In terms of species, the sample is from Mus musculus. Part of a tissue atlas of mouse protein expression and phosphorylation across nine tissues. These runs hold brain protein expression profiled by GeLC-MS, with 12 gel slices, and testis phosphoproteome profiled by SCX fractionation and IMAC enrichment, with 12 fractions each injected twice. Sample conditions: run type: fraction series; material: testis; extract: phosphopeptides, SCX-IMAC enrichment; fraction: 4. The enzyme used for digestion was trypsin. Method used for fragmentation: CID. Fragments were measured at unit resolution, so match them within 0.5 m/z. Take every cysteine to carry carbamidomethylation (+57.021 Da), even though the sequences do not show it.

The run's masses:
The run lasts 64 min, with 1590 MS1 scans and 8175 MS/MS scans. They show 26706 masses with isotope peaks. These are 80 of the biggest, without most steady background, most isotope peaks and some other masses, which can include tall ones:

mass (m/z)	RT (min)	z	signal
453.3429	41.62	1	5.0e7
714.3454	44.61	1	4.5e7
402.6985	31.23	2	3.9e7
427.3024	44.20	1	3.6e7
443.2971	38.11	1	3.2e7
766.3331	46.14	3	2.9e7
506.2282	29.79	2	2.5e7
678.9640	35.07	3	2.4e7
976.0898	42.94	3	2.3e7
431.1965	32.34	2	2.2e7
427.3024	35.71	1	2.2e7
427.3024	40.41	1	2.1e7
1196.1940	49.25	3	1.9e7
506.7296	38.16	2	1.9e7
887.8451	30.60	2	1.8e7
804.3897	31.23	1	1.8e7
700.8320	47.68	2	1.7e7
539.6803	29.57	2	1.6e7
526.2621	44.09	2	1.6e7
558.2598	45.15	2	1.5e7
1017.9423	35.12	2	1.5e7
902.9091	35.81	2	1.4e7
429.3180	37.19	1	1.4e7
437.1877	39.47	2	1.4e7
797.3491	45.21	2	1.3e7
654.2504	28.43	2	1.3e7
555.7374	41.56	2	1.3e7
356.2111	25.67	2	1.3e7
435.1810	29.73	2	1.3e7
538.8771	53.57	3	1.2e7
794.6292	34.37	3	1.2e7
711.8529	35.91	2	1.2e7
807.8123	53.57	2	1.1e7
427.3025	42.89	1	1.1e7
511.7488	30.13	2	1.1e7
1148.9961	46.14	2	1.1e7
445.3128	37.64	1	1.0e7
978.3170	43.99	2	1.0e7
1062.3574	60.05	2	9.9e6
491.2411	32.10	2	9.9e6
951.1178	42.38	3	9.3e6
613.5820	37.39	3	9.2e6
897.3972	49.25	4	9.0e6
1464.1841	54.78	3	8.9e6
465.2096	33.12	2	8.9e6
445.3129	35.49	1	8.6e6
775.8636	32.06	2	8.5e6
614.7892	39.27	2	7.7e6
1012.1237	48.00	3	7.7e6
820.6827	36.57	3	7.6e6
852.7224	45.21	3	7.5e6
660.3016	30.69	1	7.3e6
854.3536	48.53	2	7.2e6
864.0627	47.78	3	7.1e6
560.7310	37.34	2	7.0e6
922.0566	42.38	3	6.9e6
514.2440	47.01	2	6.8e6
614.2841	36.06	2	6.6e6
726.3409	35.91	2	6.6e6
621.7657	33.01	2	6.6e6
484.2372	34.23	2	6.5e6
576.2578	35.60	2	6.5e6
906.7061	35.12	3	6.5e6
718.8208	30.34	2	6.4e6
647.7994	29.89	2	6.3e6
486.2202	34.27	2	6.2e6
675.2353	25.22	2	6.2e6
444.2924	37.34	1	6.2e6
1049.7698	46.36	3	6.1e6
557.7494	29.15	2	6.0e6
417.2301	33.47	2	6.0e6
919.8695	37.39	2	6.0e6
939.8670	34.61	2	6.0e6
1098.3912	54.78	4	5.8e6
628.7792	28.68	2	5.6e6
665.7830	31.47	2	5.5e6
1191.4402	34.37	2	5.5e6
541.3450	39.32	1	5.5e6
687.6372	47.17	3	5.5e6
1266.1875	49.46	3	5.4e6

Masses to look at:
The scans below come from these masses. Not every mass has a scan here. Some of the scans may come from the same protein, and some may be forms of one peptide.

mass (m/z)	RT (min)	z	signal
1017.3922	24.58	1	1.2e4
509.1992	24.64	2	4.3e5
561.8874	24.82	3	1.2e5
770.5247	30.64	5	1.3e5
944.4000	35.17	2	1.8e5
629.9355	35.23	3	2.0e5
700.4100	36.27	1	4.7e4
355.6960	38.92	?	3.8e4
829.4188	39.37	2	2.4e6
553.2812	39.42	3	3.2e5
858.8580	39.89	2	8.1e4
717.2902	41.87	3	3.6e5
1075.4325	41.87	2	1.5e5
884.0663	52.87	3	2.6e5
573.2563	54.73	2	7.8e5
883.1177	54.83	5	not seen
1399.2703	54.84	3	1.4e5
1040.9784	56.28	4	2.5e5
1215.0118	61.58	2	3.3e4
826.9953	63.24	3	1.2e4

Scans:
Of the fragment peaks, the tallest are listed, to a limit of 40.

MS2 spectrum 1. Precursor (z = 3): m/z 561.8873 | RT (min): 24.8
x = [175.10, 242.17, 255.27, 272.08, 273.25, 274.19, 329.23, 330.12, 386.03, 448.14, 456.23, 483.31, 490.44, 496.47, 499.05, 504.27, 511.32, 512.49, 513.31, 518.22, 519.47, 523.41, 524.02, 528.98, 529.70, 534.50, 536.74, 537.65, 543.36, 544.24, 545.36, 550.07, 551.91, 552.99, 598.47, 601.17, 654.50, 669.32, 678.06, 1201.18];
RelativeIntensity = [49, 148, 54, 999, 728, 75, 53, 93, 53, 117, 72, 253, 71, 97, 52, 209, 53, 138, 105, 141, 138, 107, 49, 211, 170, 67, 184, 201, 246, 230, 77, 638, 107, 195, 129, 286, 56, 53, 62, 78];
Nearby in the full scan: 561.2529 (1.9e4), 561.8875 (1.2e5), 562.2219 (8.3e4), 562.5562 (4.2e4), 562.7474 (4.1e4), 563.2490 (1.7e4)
Assigned peaks:
175.10	y(1)+
329.23	y(3)+
386.03	y(4)+
483.31	y(5)+
242.17	y(5)++
598.47	y(6)+
669.32	y(7)+
1201.18	b(12)+
456.23	b(5)-H3PO4+
499.05	b(10)-H2O++
601.17	b(12)++ or b(13)-H3PO4++
529.70	precursor-H3PO4+++
Match: EAGS(+79.97)EAESSSADPGPGR
Confidence in the match: weak, 60%
Other candidates: EAGSEAES(+79.97)SSADPGPGR - very weak, 10%; EAGSEAESSS(+79.97)ADPGPGR - very weak, 10%; EAGSEAESS(+79.97)SADPGPGR - very weak, 5%

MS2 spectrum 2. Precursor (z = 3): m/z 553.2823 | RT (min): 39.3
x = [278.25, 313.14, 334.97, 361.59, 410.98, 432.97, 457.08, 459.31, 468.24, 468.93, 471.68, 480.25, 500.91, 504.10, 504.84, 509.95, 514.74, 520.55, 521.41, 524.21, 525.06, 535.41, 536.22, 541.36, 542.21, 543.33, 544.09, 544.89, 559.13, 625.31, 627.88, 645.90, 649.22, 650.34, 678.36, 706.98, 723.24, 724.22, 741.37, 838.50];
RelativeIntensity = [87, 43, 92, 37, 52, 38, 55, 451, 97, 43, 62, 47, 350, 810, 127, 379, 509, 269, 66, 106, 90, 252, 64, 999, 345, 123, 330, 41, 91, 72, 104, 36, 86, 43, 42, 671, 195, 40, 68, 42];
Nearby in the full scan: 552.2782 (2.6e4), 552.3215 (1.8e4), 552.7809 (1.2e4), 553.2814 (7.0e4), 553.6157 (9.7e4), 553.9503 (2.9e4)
Assigned peaks:
741.37	y(7)+
838.50	y(8)+
468.24	y(9)++
723.24	b(7)+
459.31	b(9)++
627.88	y(12)-H2O++
678.36	y(13)-H2O++
524.21	b(6)-H2O+
625.31	b(7)-H3PO4+
361.59	b(8)-H3PO4++
559.13	y(10)++ or y(11)-H3PO4++
520.55	precursor-H3PO4+++
724.22	b(7)+ M+1
Match: VQGTGVT(+79.97)PPPTPLGTR
Confidence in the match: strong, 90%

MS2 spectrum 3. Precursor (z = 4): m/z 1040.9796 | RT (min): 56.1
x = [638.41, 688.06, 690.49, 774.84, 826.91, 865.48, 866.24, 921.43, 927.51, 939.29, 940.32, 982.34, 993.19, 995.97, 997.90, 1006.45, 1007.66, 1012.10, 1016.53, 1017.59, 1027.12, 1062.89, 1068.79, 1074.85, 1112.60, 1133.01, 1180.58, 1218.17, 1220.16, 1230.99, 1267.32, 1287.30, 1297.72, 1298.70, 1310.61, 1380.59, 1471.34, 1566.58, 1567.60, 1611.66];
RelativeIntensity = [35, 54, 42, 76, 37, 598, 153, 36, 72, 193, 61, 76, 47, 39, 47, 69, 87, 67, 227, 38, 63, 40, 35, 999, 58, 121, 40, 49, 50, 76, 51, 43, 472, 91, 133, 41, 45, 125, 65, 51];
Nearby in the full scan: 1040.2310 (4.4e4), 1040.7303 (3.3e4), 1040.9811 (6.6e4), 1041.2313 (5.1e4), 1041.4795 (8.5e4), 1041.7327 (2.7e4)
Assigned peaks:
690.49	y(6)+
1297.72	y(23)++
865.48	y(23)+++
1074.85	y(28)+++
1310.61	y(36)+++
638.41	b(7)+
939.29	b(10)+
1380.59	b(14)+
1566.58	b(15)+
921.43	b(10)-H2O+
1016.53	precursor-H3PO4++++
940.32	b(10)+ M+1
1567.60	b(15)+ M+1
Match: TEAPAPASTIPQESWPGPTT(+79.97)PS(+79.97)PTSRPPWAVDPAFAER as its M+1 isotope
Confidence in the match: weak, 45%
Other candidates: TEAPAPASTIPQESWPGPT(+79.97)TPS(+79.97)PTSRPPWAVDPAFAER as its M+1 isotope - very weak, 15%; TEAPAPASTIPQESWPGPTT(+79.97)PSPTS(+79.97)RPPWAVDPAFAER as its M+1 isotope - very weak, 10%

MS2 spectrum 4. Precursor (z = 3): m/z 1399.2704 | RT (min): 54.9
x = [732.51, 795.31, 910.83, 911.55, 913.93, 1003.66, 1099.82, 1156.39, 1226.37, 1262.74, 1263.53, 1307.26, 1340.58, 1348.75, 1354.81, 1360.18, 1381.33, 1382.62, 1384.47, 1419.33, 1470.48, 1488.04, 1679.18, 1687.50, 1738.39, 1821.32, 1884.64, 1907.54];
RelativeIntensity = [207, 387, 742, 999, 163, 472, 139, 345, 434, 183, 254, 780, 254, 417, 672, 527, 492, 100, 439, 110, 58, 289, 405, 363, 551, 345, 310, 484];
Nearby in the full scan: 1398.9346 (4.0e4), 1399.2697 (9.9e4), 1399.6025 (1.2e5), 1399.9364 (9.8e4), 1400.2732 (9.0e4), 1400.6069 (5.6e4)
Assigned peaks: none made
Match: no reliable match

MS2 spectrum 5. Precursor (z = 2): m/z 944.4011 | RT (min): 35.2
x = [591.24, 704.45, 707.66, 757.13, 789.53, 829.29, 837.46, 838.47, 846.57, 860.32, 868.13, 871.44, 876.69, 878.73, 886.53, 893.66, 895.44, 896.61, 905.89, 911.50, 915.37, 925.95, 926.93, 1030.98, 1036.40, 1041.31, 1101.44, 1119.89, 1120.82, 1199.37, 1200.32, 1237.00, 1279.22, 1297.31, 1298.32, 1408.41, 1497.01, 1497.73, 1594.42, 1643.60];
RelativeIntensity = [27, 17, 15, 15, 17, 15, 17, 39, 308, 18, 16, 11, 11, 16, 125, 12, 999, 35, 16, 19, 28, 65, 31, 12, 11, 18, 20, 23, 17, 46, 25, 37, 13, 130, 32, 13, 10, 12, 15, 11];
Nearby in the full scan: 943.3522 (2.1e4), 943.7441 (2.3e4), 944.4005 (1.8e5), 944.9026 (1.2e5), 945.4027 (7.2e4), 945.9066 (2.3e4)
Assigned peaks:
1297.31	y(10)+
915.37	y(7)-NH3+
1199.37	y(10)-H3PO4+
1643.60	b(14)-H3PO4+
895.44	precursor-H3PO4++
1298.32	y(10)+ M+1
Match: VIYSQPS(+79.97)TRS(+79.97)EGEFK
Confidence in the match: weak, 40%
Other candidates: VIYSQPS(+79.97)T(+79.97)RSEGEFK - very weak, 25%; VIYSQPST(+79.97)RS(+79.97)EGEFK - very weak, 20%; VIYS(+79.97)QPS(+79.97)TRSEGEFK - very weak, 5%

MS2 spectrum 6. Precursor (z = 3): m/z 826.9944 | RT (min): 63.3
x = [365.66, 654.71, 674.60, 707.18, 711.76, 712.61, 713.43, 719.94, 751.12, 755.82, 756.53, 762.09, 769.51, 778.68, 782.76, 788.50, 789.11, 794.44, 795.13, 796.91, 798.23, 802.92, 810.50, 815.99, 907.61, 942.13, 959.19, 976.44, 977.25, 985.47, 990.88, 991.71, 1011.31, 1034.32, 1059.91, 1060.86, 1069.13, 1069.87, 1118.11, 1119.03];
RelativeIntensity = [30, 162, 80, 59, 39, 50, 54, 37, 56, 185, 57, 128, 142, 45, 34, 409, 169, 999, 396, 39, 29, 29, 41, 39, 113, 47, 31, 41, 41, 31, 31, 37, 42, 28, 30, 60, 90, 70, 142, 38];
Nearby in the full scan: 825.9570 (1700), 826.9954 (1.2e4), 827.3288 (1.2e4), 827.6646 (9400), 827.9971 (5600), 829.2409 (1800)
Assigned peaks:
365.66	y(6)++
654.71	y(11)++
711.76	y(12)++
769.51	y(13)++
907.61	y(15)++
990.88	y(16)++
1118.11	y(18)++
985.47	y(17)-H3PO4++
1069.13	y(18)-H3PO4++
959.19	b(8)-H3PO4+
794.44	precursor-H3PO4+++
Match: MLS(+79.97)SS(+79.97)FEDDPFFADSFLAHR
Confidence in the match: weak, 60%
Other candidates: MLS(+79.97)S(+79.97)SFEDDPFFADSFLAHR - very weak, 20%; MLSS(+79.97)S(+79.97)FEDDPFFADSFLAHR - very weak, 10%

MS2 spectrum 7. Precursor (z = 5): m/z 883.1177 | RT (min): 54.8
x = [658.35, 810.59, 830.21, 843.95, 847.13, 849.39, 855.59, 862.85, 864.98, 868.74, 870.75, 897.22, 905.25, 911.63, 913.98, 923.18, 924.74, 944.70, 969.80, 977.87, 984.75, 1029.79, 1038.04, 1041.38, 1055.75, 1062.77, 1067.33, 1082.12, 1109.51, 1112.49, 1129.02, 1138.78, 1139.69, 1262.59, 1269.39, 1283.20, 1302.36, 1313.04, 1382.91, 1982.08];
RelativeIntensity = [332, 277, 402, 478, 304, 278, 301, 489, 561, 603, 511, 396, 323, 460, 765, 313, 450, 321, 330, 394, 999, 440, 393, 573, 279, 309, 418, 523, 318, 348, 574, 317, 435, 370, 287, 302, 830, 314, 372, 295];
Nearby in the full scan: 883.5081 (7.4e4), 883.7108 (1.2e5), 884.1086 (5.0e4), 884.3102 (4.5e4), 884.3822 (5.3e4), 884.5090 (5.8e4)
Assigned peaks: none made
Match: no confident match

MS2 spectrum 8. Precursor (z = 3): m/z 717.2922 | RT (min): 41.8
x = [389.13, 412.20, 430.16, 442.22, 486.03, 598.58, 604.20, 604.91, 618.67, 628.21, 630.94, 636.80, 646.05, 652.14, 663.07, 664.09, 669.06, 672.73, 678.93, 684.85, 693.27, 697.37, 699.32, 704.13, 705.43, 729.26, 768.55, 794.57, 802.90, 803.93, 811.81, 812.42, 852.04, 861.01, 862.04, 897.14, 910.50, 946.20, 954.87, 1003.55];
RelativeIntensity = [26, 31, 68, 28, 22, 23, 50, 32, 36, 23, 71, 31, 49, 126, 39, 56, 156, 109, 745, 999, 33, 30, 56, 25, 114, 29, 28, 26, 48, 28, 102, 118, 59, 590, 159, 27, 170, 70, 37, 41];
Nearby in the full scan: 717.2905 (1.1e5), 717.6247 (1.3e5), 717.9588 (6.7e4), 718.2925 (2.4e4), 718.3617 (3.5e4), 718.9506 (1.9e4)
Assigned peaks:
389.13	y(3)+
861.01	y(14)++
910.50	y(15)++
1003.55	y(17)++
430.16	b(5)+
768.55	y(13)-H3PO4++
811.81	y(14)-H3PO4++
897.14	y(16)-H3PO4++
412.20	b(5)-H2O+
628.21	b(7)-H2O+
684.85	precursor-H3PO4+++
Match: GSDAVSETS(+79.97)S(+79.97)VSHIEDLEK
Confidence in the match: very weak, 25%
Other candidates: GSDAVSETS(+79.97)SVS(+79.97)HIEDLEK - very weak, 20%; GSDAVSET(+79.97)SS(+79.97)VSHIEDLEK - very weak, 15%; GSDAVSET(+79.97)SSVS(+79.97)HIEDLEK - very weak, 10%

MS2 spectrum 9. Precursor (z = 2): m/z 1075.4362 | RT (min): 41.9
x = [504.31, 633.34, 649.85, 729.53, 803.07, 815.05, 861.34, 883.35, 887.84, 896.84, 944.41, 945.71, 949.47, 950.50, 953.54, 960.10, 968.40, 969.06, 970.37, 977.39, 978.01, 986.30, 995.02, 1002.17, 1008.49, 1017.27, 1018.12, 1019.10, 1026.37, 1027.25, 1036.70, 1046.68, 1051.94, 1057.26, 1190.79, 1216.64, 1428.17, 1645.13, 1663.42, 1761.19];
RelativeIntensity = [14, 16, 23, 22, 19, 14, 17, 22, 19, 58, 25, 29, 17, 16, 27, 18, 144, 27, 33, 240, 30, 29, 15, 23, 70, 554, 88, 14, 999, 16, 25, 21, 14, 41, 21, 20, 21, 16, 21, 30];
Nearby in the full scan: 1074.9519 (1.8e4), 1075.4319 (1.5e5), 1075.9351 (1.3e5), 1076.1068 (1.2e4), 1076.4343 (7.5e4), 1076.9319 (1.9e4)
Assigned peaks:
883.35	y(7)+
970.37	y(8)+
945.71	y(16)++
896.84	y(16)-H3PO4++
1663.42	b(16)-H3PO4+
1026.37	precursor-H3PO4++
Match: GSDAVS(+79.97)ETSS(+79.97)VSHIEDLEK
Confidence in the match: very weak, 25%
Other candidates: GSDAVS(+79.97)ETS(+79.97)SVSHIEDLEK - very weak, 20%; GSDAVSETS(+79.97)S(+79.97)VSHIEDLEK - very weak, 15%; GSDAVSET(+79.97)SS(+79.97)VSHIEDLEK - very weak, 10%

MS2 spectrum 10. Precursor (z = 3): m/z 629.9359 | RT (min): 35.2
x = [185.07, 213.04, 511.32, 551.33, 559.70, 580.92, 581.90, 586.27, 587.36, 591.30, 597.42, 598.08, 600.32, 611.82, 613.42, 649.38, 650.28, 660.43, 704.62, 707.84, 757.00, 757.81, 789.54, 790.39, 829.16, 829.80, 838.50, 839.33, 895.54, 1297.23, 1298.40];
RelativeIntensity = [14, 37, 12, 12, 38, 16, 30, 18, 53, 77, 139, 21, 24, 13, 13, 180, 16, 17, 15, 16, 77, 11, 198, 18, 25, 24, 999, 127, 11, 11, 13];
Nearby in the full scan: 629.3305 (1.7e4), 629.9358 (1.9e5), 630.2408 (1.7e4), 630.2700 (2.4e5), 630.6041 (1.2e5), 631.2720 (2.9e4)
Assigned peaks:
649.38	y(10)++
757.00	y(12)++
838.50	y(13)++
213.04	b(2)+
600.32	y(10)-H3PO4++
789.54	y(13)-H3PO4++ or b(13)-NH3++
597.42	precursor-H3PO4+++
Match: VIYSQPS(+79.97)TRS(+79.97)EGEFK
Confidence in the match: weak, 50%
Other candidates: VIYSQPST(+79.97)RS(+79.97)EGEFK - very weak, 20%; VIYSQPS(+79.97)T(+79.97)RSEGEFK - very weak, 20%

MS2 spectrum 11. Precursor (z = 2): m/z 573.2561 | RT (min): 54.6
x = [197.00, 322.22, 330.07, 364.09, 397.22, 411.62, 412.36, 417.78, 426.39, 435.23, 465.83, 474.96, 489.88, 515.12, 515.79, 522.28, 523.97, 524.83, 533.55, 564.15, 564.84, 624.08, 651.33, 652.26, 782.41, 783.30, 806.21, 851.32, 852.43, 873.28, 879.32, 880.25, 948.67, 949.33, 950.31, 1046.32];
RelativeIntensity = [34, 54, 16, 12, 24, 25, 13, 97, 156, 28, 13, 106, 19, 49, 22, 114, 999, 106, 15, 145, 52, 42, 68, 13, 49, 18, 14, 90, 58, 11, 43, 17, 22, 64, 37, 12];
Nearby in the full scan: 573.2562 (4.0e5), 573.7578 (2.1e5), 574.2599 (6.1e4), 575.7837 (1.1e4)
Assigned peaks:
322.22	y(2)+
435.23	y(3)+
522.28	y(4)+
651.33	y(5)+
782.41	y(6)+
949.33	y(7)+
197.00	b(2)+
364.09	b(3)+
624.08	b(5)+
851.32	y(7)-H3PO4+
426.39	y(7)-H3PO4++
397.22	b(4)-H3PO4+
474.96	y(8)-H3PO4++ or y(7)++
564.15	precursor-H2O++
652.26	y(5)+ M+1
783.30	y(6)+ M+1
852.43	y(7)-H3PO4+ M+1
950.31	y(7)+ M+1
Match: VPS(+79.97)MESLFR
Confidence in the match: very strong, 99%

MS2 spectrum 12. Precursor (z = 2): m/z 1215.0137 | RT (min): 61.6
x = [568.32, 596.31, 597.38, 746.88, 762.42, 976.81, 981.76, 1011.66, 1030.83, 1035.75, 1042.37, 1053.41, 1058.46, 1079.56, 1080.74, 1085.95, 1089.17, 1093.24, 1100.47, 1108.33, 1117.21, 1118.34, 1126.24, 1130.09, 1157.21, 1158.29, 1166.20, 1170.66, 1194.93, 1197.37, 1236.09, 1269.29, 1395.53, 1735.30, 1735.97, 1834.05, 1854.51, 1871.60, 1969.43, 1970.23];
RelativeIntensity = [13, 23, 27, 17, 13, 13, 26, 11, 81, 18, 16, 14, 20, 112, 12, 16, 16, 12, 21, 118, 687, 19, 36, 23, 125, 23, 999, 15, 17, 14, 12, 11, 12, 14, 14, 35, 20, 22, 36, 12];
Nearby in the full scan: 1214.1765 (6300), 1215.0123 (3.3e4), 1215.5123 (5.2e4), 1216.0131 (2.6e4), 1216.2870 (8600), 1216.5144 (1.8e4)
Assigned peaks:
1030.83	y(16)++
1079.56	y(17)++
596.31	b(6)+
1854.51	b(15)+
1969.43	b(16)+
981.76	y(16)-H3PO4++
762.42	b(8)-H3PO4+
1871.60	b(16)-H3PO4+
1166.20	precursor-H3PO4++
1970.23	b(16)+ M+1
Match: TGIPRAPS(+79.97)S(+79.97)DEECFFDLLSK
Confidence in the match: weak, 40%
Other candidates: TGIPRAPS(+79.97)SDEECFFDLLS(+79.97)K - very weak, 35%; TGIPRAPSS(+79.97)DEECFFDLLS(+79.97)K - very weak, 15%

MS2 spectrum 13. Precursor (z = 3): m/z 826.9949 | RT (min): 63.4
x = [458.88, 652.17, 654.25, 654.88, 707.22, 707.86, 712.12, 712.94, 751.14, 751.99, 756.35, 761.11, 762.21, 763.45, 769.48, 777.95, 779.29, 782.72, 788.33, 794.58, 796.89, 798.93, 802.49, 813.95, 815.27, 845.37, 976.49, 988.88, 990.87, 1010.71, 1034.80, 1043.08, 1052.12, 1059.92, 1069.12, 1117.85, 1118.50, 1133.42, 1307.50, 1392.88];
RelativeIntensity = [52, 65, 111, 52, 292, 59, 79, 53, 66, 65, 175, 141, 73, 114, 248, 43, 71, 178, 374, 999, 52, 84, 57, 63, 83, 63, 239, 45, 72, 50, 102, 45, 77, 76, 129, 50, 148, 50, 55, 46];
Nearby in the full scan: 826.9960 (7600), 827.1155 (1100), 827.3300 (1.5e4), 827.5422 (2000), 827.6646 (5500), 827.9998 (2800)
Assigned peaks:
845.37	y(7)+
458.88	y(8)++
1307.50	y(11)+
654.25	y(11)++
712.12	y(12)++
769.48	y(13)++
990.87	y(16)++
1034.80	y(17)++
1117.85	y(18)++
782.72	b(12)++
1069.12	y(18)-H3PO4++
794.58	precursor-H3PO4+++
Match: MLS(+79.97)SS(+79.97)FEDDPFFADSFLAHR
Confidence in the match: weak, 40%
Other candidates: MLSS(+79.97)S(+79.97)FEDDPFFADSFLAHR - very weak, 35%; MLS(+79.97)S(+79.97)SFEDDPFFADSFLAHR - very weak, 10%

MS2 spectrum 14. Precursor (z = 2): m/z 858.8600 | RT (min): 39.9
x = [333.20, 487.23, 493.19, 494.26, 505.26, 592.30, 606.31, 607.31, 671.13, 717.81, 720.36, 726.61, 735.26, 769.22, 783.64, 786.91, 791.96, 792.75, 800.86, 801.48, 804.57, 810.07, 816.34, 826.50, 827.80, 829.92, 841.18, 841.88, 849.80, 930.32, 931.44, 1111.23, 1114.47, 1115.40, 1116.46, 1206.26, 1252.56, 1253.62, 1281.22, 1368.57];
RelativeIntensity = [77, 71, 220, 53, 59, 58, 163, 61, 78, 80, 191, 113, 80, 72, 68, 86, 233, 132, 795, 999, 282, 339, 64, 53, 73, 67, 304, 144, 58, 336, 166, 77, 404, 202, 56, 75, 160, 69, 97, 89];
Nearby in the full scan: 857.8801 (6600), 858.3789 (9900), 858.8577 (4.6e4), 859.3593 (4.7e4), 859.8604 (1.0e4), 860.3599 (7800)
Assigned peaks:
333.20	y(3)+
493.19	y(4)+
606.31	y(5)+
720.36	y(6)+
930.32	y(8)+
1114.47	y(10)+
1281.22	y(11)+
1368.57	y(12)+
735.26	y(13)++
786.91	b(7)+
1111.23	b(10)+
816.34	y(7)-NH3+
592.30	y(11)-H3PO4++
505.26	b(5)-H3PO4+
769.22	b(7)-H2O+
1206.26	b(11)-H2O+
810.07	precursor-H3PO4++
849.80	precursor-H2O++
494.26	y(4)+ M+1
607.31	y(5)+ M+1
931.44	y(8)+ M+1
1115.40	y(10)+ M+1
Match: SCTSS(+79.97)PSPLNLCSAR
Confidence in the match: strong, 95%

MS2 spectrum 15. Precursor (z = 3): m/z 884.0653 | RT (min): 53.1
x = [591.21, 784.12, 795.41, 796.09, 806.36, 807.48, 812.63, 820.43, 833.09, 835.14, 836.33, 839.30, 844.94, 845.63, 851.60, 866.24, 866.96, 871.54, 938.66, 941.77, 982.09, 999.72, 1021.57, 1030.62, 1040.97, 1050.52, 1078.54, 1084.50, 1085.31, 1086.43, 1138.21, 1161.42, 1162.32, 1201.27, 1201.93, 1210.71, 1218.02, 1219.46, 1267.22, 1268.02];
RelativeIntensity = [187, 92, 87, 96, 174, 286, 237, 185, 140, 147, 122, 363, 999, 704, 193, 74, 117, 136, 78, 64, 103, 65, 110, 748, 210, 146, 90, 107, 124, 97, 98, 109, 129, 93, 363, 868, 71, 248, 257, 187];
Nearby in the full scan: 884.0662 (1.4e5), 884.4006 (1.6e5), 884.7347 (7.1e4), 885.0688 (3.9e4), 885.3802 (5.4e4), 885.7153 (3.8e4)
Assigned peaks:
938.66	y(15)++
982.09	y(16)++
1030.62	y(17)++
1138.21	y(19)++
1219.46	y(20)++
591.21	b(5)+
1210.71	b(20)++
1021.57	y(17)-H2O++
1084.50	b(18)-H2O++
1218.02	b(21)-H3PO4++
807.48	b(20)+++ or y(20)-H2O+++
839.30	y(14)-H3PO4++ or b(21)-H2O+++
1267.22	b(21)++ or y(21)-H2O++
851.60	precursor-H3PO4+++
Match: VIYSQPSTRS(+79.97)EGEFKQTS(+79.97)SFLV
Confidence in the match: very weak, 10%
Other candidates: VIYSQPSTRSEGEFKQTS(+79.97)S(+79.97)FLV - very weak, 10%; VIYSQPSTRS(+79.97)EGEFKQTSS(+79.97)FLV - very weak, 10%; VIYSQPS(+79.97)TRSEGEFKQTS(+79.97)SFLV - very weak, 5%

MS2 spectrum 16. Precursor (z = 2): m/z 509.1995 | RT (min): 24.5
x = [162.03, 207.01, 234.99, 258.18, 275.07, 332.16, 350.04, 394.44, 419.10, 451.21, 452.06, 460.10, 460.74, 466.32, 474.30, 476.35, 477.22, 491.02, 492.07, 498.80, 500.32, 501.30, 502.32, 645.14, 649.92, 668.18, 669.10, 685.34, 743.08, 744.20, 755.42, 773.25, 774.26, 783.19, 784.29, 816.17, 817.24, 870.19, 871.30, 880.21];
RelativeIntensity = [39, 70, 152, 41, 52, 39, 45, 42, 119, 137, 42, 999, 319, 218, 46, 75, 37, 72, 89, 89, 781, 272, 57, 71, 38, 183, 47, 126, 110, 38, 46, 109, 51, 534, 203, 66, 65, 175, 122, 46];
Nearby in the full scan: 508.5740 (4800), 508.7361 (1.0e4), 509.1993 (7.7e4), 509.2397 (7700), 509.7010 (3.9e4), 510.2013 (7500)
Assigned peaks:
275.07	y(2)+
668.18	y(5)+
783.19	y(6)+
870.19	y(7)+
234.99	b(2)+
350.04	b(3)+
743.08	b(6)+
685.34	y(6)-H3PO4+
332.16	b(3)-H2O+
419.10	b(4)-H3PO4+
645.14	b(6)-H3PO4+
773.25	b(7)-H3PO4+
207.01	a(2)+
460.10	precursor-H3PO4++
500.32	precursor-H2O++
669.10	y(5)+ M+1
744.20	b(6)+ M+1
774.26	b(7)-H3PO4+ M+1
784.29	y(6)+ M+1
871.30	y(7)+ M+1
Match: FSDS(+79.97)PEQK
Confidence in the match: very strong, 99%

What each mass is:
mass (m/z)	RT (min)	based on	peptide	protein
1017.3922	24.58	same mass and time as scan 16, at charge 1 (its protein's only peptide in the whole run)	FSDS(+79.97)PEQK	Ccdc13 (rests on one peptide)
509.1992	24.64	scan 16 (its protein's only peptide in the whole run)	FSDS(+79.97)PEQK	Ccdc13 (rests on one peptide)
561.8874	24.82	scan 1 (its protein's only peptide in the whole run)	EAGS(+79.97)EAESSSADPGPGR (site uncertain)	Rrp1 (rests on one peptide)
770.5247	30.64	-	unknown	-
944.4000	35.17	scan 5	VIYSQPS(+79.97)TRS(+79.97)EGEFK (site uncertain)	F11r
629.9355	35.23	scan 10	VIYSQPS(+79.97)TRS(+79.97)EGEFK (site uncertain)	F11r
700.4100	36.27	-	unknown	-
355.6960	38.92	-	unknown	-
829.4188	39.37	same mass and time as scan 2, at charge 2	VQGTGVT(+79.97)PPPTPLGTR	Pdxdc1
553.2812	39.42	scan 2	VQGTGVT(+79.97)PPPTPLGTR	Pdxdc1
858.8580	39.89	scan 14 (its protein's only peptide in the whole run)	SCTSS(+79.97)PSPLNLCSAR	Zeb1 (rests on one peptide)
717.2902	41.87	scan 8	GSDAVSETS(+79.97)S(+79.97)VSHIEDLEK (only a guess)	Pdxdc1, if the peptide is right
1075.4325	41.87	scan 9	GSDAVS(+79.97)ETSS(+79.97)VSHIEDLEK (only a guess)	Pdxdc1, if the peptide is right
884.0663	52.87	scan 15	VIYSQPSTRS(+79.97)EGEFKQTS(+79.97)SFLV (only a guess)	F11r, if the peptide is right
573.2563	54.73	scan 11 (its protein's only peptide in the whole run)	VPS(+79.97)MESLFR	Golga4 (rests on one peptide)
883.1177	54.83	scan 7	unknown	-
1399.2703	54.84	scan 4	unknown	-
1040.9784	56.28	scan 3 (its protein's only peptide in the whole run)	TEAPAPASTIPQESWPGPTT(+79.97)PS(+79.97)PTSRPPWAVDPAFAER as its M+1 isotope (only a guess)	Pdlim7, if the peptide is right (rests on one peptide)
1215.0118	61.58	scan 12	TGIPRAPS(+79.97)S(+79.97)DEECFFDLLSK (site uncertain)	Gpsm1
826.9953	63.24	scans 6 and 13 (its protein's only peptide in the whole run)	MLS(+79.97)SS(+79.97)FEDDPFFADSFLAHR (site uncertain)	Mlf1 (rests on one peptide)